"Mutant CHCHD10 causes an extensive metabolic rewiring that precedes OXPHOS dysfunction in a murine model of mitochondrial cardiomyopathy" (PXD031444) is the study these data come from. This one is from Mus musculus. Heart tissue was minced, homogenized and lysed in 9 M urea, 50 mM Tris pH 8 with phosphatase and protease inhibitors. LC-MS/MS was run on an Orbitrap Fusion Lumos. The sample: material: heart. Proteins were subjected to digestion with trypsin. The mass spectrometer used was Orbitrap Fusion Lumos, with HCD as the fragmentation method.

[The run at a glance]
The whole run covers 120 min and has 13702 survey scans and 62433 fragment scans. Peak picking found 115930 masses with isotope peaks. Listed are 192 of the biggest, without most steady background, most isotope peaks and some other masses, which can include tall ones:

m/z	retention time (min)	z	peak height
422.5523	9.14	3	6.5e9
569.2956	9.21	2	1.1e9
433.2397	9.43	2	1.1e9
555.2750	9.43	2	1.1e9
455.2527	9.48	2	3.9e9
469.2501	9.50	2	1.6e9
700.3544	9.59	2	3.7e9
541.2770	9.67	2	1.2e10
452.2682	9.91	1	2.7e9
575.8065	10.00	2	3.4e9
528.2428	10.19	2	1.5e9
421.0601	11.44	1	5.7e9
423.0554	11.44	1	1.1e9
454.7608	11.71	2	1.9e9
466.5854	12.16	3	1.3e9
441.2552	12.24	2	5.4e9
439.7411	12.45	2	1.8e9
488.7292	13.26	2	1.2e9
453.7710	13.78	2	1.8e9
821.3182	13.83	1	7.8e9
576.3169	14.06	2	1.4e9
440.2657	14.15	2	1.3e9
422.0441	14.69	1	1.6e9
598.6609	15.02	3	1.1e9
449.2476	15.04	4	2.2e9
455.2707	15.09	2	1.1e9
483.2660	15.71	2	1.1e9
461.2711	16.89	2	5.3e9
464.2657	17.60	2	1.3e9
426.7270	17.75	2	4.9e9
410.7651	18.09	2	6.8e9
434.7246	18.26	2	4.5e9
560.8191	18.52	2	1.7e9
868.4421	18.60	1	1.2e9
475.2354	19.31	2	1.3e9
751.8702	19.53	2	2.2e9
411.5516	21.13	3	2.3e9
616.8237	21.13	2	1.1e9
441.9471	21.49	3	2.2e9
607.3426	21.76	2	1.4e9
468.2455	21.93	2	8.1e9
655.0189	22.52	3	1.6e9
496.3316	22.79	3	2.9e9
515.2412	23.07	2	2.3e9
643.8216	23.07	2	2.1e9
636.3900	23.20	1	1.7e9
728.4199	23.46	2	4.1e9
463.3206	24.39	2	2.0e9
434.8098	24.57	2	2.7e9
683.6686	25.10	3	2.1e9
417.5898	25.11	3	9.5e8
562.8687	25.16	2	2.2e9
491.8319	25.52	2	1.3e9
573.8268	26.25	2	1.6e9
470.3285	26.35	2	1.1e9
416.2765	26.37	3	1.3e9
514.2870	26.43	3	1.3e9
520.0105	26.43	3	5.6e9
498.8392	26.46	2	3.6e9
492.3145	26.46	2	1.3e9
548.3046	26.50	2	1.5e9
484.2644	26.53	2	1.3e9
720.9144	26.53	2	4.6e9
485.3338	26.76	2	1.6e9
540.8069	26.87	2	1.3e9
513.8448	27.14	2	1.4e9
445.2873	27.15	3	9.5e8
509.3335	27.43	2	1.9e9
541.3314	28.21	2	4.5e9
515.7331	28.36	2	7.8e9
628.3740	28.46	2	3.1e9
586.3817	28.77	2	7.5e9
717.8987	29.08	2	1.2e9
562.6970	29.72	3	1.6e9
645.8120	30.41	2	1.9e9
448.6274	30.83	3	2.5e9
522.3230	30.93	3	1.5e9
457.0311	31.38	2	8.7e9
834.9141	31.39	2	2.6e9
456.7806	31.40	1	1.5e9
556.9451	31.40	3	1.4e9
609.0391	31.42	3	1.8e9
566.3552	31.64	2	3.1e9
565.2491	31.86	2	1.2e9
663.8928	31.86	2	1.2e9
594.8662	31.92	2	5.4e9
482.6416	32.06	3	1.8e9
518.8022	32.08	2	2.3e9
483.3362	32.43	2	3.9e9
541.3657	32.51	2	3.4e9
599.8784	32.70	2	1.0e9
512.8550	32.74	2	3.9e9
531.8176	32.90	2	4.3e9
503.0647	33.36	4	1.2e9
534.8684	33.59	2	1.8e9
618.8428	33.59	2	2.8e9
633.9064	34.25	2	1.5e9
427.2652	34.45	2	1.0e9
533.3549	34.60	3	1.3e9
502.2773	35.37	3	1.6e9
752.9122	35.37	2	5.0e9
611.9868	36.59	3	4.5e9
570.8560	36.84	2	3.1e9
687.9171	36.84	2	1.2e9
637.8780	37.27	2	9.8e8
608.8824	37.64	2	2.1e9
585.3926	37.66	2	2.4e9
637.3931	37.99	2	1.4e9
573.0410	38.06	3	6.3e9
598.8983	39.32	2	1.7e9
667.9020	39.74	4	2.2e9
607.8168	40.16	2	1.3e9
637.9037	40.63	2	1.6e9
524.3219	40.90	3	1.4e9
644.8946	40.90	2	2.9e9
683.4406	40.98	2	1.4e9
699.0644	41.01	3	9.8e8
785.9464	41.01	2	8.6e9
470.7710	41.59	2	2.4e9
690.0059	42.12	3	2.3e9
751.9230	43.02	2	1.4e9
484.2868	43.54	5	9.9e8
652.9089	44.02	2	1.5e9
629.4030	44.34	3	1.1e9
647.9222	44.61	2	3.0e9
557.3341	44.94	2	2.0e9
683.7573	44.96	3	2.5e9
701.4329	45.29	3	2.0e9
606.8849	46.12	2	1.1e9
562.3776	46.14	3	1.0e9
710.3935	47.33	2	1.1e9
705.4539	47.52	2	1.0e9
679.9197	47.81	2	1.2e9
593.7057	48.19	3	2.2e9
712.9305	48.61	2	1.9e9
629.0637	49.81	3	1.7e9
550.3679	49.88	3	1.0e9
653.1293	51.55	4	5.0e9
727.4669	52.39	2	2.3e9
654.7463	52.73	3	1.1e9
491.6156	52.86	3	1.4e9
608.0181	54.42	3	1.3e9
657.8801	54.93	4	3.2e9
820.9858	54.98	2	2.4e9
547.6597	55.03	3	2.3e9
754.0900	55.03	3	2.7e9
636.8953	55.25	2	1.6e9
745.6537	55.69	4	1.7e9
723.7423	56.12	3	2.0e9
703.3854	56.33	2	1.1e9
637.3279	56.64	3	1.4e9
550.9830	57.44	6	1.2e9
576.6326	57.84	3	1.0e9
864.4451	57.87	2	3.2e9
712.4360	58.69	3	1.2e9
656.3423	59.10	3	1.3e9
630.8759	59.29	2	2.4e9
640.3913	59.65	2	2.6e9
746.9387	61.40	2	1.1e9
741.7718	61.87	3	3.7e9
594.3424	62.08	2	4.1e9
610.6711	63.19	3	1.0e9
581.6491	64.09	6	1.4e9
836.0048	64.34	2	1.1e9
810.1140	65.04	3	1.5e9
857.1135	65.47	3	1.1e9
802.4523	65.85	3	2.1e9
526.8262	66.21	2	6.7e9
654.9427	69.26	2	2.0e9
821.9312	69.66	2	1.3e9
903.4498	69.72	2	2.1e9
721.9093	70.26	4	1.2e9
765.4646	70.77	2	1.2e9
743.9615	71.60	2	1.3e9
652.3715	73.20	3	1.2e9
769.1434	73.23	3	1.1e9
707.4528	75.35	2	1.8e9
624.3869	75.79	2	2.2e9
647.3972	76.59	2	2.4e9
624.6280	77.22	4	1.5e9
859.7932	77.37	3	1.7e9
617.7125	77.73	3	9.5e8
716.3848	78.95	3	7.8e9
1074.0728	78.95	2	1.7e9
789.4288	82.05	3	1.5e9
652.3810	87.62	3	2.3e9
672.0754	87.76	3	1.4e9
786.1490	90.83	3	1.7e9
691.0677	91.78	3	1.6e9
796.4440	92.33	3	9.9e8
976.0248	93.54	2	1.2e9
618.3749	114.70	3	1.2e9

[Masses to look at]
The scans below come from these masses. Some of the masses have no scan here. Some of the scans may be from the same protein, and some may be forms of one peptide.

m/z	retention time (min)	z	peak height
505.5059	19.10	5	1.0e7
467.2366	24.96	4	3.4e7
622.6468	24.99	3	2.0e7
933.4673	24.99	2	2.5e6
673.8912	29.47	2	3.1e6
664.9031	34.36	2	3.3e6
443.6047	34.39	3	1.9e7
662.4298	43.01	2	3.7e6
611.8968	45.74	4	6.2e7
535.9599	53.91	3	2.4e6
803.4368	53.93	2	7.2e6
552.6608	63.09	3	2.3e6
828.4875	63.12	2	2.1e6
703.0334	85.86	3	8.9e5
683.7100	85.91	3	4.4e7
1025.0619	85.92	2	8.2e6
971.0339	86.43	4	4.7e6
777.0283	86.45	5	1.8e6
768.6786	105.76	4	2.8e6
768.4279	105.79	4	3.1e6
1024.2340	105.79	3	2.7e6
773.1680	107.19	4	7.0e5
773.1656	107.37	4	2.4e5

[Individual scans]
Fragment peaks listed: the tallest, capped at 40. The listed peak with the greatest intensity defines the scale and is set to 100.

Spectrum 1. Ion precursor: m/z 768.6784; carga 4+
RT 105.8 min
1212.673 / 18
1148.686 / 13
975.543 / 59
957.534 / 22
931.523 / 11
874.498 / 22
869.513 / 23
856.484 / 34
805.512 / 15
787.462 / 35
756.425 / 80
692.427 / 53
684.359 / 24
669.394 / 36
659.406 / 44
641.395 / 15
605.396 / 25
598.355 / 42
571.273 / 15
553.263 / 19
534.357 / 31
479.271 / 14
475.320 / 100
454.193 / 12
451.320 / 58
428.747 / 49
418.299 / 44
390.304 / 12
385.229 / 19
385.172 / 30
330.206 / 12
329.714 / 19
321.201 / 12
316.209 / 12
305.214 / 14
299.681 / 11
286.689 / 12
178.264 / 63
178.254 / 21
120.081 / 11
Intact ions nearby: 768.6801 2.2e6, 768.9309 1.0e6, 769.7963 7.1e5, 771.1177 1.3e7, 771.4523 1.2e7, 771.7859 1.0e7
Putative IDs:
* (+304.21)-LGPSQSTPTGESVISITELISAM(+15.99)K(+304.21) at M+1	0.99
Ions assigned: 451.32 [y1], 598.36 [y2], 299.68 [y2++], 669.39 [y3], 756.43 [y4], 869.51 [y5], 1212.67 [y8], 418.30 [b1], 475.32 [b2], 659.41 [b4], 787.46 [b5], 874.50 [b6], 975.54 [b7], 534.36 [y2-CH4SO], 605.40 [y3-CH4SO], 692.43 [y4-CH4SO], 805.51 [y5-CH4SO], 1148.69 [y8-CH4SO], 641.40 [b4-H2O], 957.53 [b7-H2O], 390.30 [a1], 385.17 [int PTGE], 571.27 [int PTGESV], 305.21 [cleaved tag]

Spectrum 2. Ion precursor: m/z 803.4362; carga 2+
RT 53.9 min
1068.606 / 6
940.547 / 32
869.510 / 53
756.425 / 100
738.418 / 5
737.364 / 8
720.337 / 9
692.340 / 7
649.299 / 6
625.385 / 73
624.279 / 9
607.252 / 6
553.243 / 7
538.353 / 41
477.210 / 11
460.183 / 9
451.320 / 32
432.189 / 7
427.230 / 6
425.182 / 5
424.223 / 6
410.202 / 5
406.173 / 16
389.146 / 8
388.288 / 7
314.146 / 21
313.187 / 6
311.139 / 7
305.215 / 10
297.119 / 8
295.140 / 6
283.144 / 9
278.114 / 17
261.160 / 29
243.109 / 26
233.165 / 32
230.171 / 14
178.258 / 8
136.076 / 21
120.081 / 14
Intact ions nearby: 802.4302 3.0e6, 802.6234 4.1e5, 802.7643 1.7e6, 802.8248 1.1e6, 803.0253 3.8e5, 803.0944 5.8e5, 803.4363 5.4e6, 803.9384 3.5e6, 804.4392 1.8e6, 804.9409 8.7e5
Putative IDs:
* IFYNQAIMSSK(+304.21)	0.99
Ions assigned: 451.32 [y1], 538.35 [y2], 625.39 [y3], 756.43 [y4], 869.51 [y5], 940.55 [y6], 1068.61 [y7], 261.16 [b2], 424.22 [b3], 737.36 [b6], 738.42 [y4-H2O], 649.30 [b5-NH3], 720.34 [b6-NH3], 233.17 [a2], 243.11 [int NQ], 278.11 [int YN], 283.14 [int FY-CO], 311.14 [int FY], 313.19 [int QAI], 314.15 [int NQA], 406.17 [int YNQ], 425.18 [int FYN], 427.23 [int NQAI], 477.21 [int YNQA], 553.24 [int FYNQ], 120.08 [immonium F], 136.08 [immonium Y], 305.22 [cleaved tag]

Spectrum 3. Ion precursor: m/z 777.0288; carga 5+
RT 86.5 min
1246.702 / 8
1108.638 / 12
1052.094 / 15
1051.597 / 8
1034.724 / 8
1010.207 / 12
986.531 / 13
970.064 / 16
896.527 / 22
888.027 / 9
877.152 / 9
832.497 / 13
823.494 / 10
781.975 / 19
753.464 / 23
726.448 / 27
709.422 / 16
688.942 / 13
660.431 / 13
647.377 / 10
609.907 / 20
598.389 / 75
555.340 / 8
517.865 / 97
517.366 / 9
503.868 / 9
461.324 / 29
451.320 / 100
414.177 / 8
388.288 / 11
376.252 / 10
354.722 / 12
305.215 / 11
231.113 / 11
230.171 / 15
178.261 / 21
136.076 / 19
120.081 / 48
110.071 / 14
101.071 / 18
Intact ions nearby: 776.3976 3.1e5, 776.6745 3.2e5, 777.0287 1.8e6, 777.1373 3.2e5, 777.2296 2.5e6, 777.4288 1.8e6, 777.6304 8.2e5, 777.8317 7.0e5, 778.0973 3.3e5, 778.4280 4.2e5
Putative IDs:
* (+304.21)-ALK(+304.21)LPSTGEGTQFYLFEHVDNAQQFK(+304.21)	0.99
Ions assigned: 451.32 [y1], 598.39 [y2], 726.45 [y3], 376.25 [b1], 461.32 [b3++], 1034.72 [b4], 517.87 [b4++], 609.91 [b6++], 660.43 [b7++], 688.94 [b8++], 753.46 [b9++], 781.98 [b10++], 832.50 [b11++], 896.53 [b12++], 970.06 [b13++], 1051.60 [b14++], 709.42 [y3-NH3], 823.49 [b11-H2O++], 414.18 [int FEH], 101.07 [immonium Q], 110.07 [immonium H], 120.08 [immonium F], 136.08 [immonium Y], 305.22 [cleaved tag], 1052.09 [b14++ isotope]

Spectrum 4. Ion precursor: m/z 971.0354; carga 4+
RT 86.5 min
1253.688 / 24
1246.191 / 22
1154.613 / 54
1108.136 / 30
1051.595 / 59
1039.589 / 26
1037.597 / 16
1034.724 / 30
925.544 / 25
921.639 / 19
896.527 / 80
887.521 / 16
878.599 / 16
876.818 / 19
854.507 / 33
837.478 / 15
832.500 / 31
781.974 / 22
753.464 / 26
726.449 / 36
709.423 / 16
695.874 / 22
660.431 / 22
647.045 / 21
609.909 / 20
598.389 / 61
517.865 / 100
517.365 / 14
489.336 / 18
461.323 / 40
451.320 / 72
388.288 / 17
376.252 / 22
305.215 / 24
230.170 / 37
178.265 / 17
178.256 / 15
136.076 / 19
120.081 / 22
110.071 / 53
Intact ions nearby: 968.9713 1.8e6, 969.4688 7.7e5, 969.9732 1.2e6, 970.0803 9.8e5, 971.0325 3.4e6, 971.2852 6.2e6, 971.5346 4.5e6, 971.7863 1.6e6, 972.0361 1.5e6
The same neutral mass as scan 3, at another charge and at about the same time. The peaks in common include scan 3's b9++, b10++, b11++, b12++, b14++, y1, y2 and y3.
Putative IDs:
* (+304.21)-ALK(+304.21)LPSTGEGTQFYLFEHVDNAQQFK(+304.21)	0.99
Ions assigned: 451.32 [y1], 598.39 [y2], 726.45 [y3], 854.51 [y4], 925.54 [y5], 1039.59 [y6], 1154.61 [y7], 1253.69 [y8], 695.87 [y9++], 376.25 [b1], 489.34 [b2], 921.64 [b3], 461.32 [b3++], 1034.72 [b4], 517.87 [b4++], 609.91 [b6++], 660.43 [b7++], 753.46 [b9++], 781.97 [b10++], 832.50 [b11++], 896.53 [b12++], 1051.60 [b14++], 1108.14 [b15++], 1246.19 [b17++], 876.82 [b18+++], 709.42 [y3-NH3], 837.48 [y4-NH3], 887.52 [b12-H2O++], 110.07 [immonium H], 120.08 [immonium F], 136.08 [immonium Y], 305.22 [cleaved tag]

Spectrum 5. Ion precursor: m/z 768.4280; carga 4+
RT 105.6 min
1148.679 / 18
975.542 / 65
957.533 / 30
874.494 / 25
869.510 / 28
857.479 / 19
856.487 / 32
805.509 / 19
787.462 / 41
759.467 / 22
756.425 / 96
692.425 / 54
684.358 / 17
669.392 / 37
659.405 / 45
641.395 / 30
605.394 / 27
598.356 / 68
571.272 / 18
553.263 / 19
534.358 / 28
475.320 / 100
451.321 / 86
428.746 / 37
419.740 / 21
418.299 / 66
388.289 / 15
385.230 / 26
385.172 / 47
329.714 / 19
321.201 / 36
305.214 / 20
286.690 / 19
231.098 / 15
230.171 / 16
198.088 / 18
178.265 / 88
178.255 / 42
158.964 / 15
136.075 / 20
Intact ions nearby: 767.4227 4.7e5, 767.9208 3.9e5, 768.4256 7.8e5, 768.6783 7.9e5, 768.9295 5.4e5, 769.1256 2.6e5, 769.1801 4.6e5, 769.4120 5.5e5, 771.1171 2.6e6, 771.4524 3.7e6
Putative IDs:
* (+304.21)-LGPSQSTPTGESVISITELISAM(+15.99)K(+304.21)	0.99
Ions assigned: 451.32 [y1], 598.36 [y2], 669.39 [y3], 756.43 [y4], 869.51 [y5], 418.30 [b1], 475.32 [b2], 659.41 [b4], 787.46 [b5], 874.49 [b6], 975.54 [b7], 534.36 [y2-CH4SO], 605.39 [y3-CH4SO], 692.43 [y4-CH4SO], 805.51 [y5-CH4SO], 1148.68 [y8-CH4SO], 641.40 [b4-H2O], 957.53 [b7-H2O], 759.47 [a5], 231.10 [int TE], 385.17 [int PTGE], 571.27 [int PTGESV], 305.21 [cleaved tag]

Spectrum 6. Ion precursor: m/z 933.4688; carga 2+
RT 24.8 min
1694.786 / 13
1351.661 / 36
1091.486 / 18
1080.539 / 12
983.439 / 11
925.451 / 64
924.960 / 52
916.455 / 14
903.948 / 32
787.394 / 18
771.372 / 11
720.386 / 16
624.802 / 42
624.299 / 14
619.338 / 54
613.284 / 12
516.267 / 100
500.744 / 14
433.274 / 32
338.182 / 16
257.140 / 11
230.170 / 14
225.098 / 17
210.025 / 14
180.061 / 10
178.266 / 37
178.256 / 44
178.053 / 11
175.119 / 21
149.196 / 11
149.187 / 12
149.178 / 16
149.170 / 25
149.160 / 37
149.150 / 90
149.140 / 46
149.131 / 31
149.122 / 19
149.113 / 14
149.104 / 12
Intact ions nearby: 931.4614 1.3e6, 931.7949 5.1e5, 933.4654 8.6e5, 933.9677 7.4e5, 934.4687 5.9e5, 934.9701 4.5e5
Putative IDs:
* (+304.21)-QADTFPDRDHFGR	0.99
Ions assigned: 175.12 [y1], 516.27 [y4], 787.39 [y6], 624.30 [y10++], 433.27 [b1], 619.34 [b3], 720.39 [b4], 613.28 [y5-H2O], 924.96 [p-NH3++]

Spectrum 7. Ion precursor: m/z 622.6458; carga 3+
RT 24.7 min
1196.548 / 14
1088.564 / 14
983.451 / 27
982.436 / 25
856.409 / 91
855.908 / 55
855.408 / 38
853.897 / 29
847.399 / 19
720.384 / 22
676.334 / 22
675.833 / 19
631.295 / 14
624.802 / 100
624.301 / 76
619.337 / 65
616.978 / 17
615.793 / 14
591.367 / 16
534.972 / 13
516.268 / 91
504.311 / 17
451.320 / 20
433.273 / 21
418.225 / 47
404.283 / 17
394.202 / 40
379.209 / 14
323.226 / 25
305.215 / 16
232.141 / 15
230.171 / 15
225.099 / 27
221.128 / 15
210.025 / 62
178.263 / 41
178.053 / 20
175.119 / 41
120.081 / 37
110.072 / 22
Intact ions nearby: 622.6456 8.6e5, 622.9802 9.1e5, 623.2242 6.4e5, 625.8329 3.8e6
The same neutral mass as scan 6, in a different charge state and at about the same time. Recurring here: that scan's b1, b3, b4, y1, y4 and y10++.
Putative IDs:
* (+304.21)-QADTFPDRDHFGR	0.99
Ions assigned: 175.12 [y1], 232.14 [y2], 379.21 [y3], 516.27 [y4], 631.30 [y5], 394.20 [y6++], 624.30 [y10++], 433.27 [b1], 504.31 [b2], 619.34 [b3], 720.38 [b4], 675.83 [b9++], 110.07 [immonium H], 120.08 [immonium F], 305.22 [cleaved tag], 624.80 [y10++ isotope], 676.33 [b9++ isotope]

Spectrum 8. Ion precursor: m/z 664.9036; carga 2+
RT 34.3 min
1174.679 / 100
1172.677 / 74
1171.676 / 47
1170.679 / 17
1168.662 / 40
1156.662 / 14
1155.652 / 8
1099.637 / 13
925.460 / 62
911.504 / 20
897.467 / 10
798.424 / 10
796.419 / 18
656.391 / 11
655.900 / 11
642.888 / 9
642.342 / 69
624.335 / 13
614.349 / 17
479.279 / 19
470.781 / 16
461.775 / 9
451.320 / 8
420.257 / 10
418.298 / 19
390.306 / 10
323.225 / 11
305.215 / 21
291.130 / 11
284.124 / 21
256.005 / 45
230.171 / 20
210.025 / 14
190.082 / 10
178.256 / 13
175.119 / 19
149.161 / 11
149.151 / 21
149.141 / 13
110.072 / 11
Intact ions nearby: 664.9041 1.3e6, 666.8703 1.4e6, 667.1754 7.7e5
Putative IDs:
* (+304.21)-ILNGHTLTR	0.99
Ions assigned: 175.12 [y1], 798.42 [y7], 911.50 [y8], 418.30 [b1], 420.26 [b5++], 470.78 [b6++], 461.78 [b6-H2O++], 390.31 [a1], 655.90 [p-H2O++], 656.39 [p-NH3++], 110.07 [immonium H], 305.22 [cleaved tag]

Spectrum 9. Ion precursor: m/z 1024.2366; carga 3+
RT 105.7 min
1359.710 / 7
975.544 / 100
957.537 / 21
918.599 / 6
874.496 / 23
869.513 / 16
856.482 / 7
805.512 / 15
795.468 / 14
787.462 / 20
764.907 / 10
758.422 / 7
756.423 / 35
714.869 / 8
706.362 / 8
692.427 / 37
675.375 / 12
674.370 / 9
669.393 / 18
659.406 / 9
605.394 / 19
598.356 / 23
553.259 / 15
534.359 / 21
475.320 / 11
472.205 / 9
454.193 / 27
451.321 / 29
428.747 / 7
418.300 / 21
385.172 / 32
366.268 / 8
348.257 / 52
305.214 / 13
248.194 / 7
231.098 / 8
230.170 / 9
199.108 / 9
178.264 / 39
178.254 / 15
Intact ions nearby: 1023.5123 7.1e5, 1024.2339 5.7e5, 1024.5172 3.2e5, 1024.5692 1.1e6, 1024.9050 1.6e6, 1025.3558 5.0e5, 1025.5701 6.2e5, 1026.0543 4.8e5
Same neutral mass as scan 5, at another charge and at about the same time. Shared peaks include scan 5's b5, b6, b7, y1, y2, y3, y4 and y5.
Putative IDs:
* (+304.21)-LGPSQSTPTGESVISITELISAM(+15.99)K(+304.21)	0.99
Ions assigned: 451.32 [y1], 598.36 [y2], 669.39 [y3], 756.42 [y4], 869.51 [y5], 418.30 [b1], 475.32 [b2], 659.41 [b4], 787.46 [b5], 874.50 [b6], 975.54 [b7], 1359.71 [b11], 534.36 [y2-CH4SO], 605.39 [y3-CH4SO], 692.43 [y4-CH4SO], 805.51 [y5-CH4SO], 918.60 [y6-CH4SO], 957.54 [b7-H2O], 199.11 [int TP], 231.10 [int TE], 385.17 [int PTGE], 472.21 [int PTGES], 305.21 [cleaved tag]

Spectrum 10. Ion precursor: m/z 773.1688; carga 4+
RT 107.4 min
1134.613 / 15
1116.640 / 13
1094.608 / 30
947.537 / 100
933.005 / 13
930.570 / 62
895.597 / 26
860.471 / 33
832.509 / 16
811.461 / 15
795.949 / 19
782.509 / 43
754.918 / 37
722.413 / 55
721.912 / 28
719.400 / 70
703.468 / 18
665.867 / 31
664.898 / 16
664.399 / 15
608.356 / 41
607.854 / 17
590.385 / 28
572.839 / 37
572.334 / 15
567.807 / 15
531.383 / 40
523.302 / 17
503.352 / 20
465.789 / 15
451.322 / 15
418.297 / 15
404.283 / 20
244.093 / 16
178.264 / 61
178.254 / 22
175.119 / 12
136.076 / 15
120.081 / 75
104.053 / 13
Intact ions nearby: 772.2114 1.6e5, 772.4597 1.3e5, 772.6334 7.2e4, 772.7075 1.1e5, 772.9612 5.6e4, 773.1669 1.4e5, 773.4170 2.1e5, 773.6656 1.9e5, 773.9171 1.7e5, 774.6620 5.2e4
Putative IDs:
* (+304.21)-VVSLEDFMENLAPSHWPPEK(+304.21)R	0.99
Ions assigned: 175.12 [y1], 930.57 [y5], 465.79 [y5++], 1116.64 [y6], 719.40 [y9++], 754.92 [y10++], 811.46 [y11++], 933.01 [y13++], 404.28 [b1], 503.35 [b2], 590.39 [b3], 703.47 [b4], 832.51 [b5], 947.54 [b6], 1094.61 [b7], 244.09 [int EN], 104.05 [immonium M], 120.08 [immonium F]

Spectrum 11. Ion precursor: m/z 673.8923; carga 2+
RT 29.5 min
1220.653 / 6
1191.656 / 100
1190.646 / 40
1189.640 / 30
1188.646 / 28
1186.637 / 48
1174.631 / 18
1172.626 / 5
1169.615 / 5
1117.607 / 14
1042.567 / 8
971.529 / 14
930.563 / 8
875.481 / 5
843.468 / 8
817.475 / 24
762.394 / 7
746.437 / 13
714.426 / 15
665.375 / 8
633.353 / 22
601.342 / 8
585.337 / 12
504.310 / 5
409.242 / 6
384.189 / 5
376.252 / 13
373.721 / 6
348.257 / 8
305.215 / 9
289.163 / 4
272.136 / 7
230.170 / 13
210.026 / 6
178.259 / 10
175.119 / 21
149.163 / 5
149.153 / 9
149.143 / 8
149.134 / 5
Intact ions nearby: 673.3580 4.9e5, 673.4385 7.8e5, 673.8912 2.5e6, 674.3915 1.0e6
Putative IDs:
* (+304.21)-AQEIALQNR	0.99
Ions assigned: 175.12 [y1], 289.16 [y2], 601.34 [y5], 714.43 [y6], 843.47 [y7], 971.53 [y8], 376.25 [b1], 504.31 [b2], 633.35 [b3], 746.44 [b4], 817.48 [b5], 930.56 [b6], 272.14 [y2-NH3], 348.26 [a1], 665.38 [p-NH3++], 305.22 [cleaved tag]

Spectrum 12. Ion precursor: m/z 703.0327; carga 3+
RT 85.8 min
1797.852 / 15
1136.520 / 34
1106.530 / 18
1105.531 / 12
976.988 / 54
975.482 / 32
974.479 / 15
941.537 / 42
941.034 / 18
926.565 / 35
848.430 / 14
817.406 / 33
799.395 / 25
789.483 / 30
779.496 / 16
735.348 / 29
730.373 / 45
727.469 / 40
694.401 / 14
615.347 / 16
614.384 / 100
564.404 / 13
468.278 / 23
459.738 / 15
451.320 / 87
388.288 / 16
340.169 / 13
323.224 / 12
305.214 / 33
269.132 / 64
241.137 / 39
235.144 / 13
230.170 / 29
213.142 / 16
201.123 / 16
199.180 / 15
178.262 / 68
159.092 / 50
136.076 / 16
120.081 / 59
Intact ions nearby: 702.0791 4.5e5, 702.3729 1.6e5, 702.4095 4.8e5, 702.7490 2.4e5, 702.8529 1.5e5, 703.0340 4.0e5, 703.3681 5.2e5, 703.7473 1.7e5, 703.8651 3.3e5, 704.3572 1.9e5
Putative IDs: no reliable match

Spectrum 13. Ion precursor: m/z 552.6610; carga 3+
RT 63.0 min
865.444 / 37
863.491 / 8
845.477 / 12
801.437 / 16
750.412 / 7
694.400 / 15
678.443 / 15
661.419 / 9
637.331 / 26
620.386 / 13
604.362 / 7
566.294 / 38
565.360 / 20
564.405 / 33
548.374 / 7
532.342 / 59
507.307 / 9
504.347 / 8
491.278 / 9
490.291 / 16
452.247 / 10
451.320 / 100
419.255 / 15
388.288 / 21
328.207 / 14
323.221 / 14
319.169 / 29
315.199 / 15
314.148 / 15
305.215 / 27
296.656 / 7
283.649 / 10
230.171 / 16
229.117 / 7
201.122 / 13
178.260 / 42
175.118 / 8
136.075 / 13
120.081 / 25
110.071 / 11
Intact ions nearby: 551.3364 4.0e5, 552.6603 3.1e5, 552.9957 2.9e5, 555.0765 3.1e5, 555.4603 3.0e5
Putative IDs:
* (+304.21)-M(+15.99)NALDLNLK(+304.21)	0.99
Ions assigned: 451.32 [y1], 564.41 [y2], 678.44 [y3], 452.25 [b1], 566.29 [b2], 637.33 [b3], 750.41 [b4], 865.44 [b5], 661.42 [y3-NH3], 305.22 [cleaved tag]

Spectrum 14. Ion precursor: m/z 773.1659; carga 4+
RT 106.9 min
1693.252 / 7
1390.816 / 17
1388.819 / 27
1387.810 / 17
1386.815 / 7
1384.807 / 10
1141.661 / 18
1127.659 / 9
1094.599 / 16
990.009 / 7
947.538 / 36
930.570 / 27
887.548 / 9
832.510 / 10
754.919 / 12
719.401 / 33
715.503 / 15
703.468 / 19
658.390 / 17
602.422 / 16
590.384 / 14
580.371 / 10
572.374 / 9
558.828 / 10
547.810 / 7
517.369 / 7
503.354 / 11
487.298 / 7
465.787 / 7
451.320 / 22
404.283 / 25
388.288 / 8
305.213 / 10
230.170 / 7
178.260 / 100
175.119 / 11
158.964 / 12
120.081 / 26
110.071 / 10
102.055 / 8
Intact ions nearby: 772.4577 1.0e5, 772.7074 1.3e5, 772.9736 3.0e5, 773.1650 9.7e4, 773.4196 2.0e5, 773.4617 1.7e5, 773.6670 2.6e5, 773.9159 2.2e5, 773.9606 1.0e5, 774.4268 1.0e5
The same precursor as scan 10. Shared peaks include that scan's b5, b6, b7, y1, y5, y5++, y9++ and y10++.
Putative IDs:
* (+304.21)-VVSLEDFMENLAPSHWPPEK(+304.21)R	0.99
Ions assigned: 175.12 [y1], 930.57 [y5], 465.79 [y5++], 558.83 [y6++], 719.40 [y9++], 754.92 [y10++], 404.28 [b1], 503.35 [b2], 590.38 [b3], 703.47 [b4], 832.51 [b5], 947.54 [b6], 1094.60 [b7], 990.01 [y14-NH3++], 572.37 [b3-H2O], 102.06 [immonium E], 110.07 [immonium H], 120.08 [immonium F], 305.21 [cleaved tag]

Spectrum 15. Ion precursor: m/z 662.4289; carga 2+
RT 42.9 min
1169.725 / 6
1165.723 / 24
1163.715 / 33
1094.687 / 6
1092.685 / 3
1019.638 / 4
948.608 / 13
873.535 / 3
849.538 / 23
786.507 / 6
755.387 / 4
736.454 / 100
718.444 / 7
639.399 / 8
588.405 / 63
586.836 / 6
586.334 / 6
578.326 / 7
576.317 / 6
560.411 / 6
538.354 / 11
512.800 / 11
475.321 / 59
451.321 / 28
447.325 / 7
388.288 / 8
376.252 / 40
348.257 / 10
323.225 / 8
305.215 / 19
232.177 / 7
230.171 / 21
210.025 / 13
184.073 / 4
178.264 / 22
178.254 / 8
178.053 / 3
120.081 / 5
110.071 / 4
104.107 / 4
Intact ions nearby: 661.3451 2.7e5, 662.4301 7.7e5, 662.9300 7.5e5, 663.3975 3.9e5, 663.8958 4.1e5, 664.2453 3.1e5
Putative IDs:
* (+304.21)-AVLPTSK(+304.21)	0.99
Ions assigned: 451.32 [y1], 538.35 [y2], 639.40 [y3], 736.45 [y4], 849.54 [y5], 948.61 [y6], 376.25 [b1], 475.32 [b2], 588.41 [b3], 786.51 [b5], 873.54 [b6], 718.44 [y4-H2O], 348.26 [a1], 447.33 [a2], 560.41 [a3], 305.22 [cleaved tag]

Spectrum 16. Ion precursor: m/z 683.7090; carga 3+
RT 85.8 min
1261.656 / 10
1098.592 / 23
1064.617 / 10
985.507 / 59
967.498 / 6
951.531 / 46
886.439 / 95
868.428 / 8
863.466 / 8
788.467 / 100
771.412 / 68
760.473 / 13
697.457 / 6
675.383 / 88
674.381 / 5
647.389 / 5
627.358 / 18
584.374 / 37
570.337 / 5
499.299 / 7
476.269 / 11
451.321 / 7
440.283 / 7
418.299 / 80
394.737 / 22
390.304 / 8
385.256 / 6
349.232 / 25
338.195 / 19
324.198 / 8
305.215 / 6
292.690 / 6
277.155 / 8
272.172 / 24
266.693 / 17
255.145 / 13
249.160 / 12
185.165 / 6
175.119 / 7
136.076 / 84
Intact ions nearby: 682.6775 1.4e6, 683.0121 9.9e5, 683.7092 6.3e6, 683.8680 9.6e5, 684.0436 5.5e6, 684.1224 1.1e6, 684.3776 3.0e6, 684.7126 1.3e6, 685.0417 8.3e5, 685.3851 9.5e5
Putative IDs:
* (+304.21)-LPC(+57.02)IYLVDSGGANLPR	0.99
Ions assigned: 175.12 [y1], 272.17 [y2], 385.26 [y3], 499.30 [y4], 570.34 [y5], 627.36 [y6], 771.41 [y8], 886.44 [y9], 985.51 [y10], 1098.59 [y11], 1261.66 [y12], 418.30 [b1], 675.38 [b3], 788.47 [b4], 951.53 [b5], 1064.62 [b6], 255.15 [y2-NH3], 277.16 [y5-NH3++], 868.43 [y9-H2O], 967.50 [y10-H2O], 390.30 [a1], 647.39 [a3], 760.47 [a4], 136.08 [immonium Y], 305.22 [cleaved tag]

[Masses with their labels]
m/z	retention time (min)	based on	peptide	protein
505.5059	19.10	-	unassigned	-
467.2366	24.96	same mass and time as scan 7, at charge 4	(+304.21)-QADTFPDRDHFGR	Mccc2
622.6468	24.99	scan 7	(+304.21)-QADTFPDRDHFGR	Mccc2
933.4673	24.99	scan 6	(+304.21)-QADTFPDRDHFGR	Mccc2
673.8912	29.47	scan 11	(+304.21)-AQEIALQNR	Mccc2
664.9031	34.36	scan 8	(+304.21)-ILNGHTLTR	Letm1
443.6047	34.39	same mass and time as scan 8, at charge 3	(+304.21)-ILNGHTLTR	Letm1
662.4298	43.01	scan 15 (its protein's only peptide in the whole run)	(+304.21)-AVLPTSK(+304.21)	Pgm2 (rests on one peptide)
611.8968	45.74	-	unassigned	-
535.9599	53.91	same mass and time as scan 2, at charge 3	IFYNQAIMSSK(+304.21)	Mccc2
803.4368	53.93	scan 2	IFYNQAIMSSK(+304.21)	Mccc2
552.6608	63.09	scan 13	(+304.21)-M(+15.99)NALDLNLK(+304.21)	Hmox2
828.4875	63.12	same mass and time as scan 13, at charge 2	(+304.21)-M(+15.99)NALDLNLK(+304.21)	Hmox2
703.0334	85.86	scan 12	unassigned	-
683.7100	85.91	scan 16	(+304.21)-LPC(+57.02)IYLVDSGGANLPR	Mccc2
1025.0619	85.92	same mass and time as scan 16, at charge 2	(+304.21)-LPC(+57.02)IYLVDSGGANLPR	Mccc2
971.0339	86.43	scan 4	(+304.21)-ALK(+304.21)LPSTGEGTQFYLFEHVDNAQQFK(+304.21)	Hmox2
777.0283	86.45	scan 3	(+304.21)-ALK(+304.21)LPSTGEGTQFYLFEHVDNAQQFK(+304.21)	Hmox2
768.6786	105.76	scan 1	(+304.21)-LGPSQSTPTGESVISITELISAM(+15.99)K(+304.21) at M+1	Letm1
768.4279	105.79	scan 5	(+304.21)-LGPSQSTPTGESVISITELISAM(+15.99)K(+304.21)	Letm1
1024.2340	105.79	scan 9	(+304.21)-LGPSQSTPTGESVISITELISAM(+15.99)K(+304.21)	Letm1
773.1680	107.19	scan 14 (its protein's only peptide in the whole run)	(+304.21)-VVSLEDFMENLAPSHWPPEK(+304.21)R	Pofut1 (rests on one peptide)
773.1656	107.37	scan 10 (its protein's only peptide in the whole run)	(+304.21)-VVSLEDFMENLAPSHWPPEK(+304.21)R	Pofut1 (rests on one peptide)

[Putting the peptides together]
- Scans 1, 5, 8 and 9: 2 peptides of Mitochondrial proton/calcium exchanger protein (Letm1, Q9Z2I0). These scans cover residues 184-192 and 634-657 of its 738 residues.
- Scans 2, 6, 7, 11 and 16: 4 peptides of Methylcrotonoyl-CoA carboxylase beta chain, mitochondrial (Mccc2, Q3ULD5). These scans cover residues 156-204 of its 563 residues.
- Scans 3, 4 and 13: 2 peptides of Heme oxygenase 2 (Hmox2, O70252). These scans cover residues 173-198 and 205-213 of its 315 residues.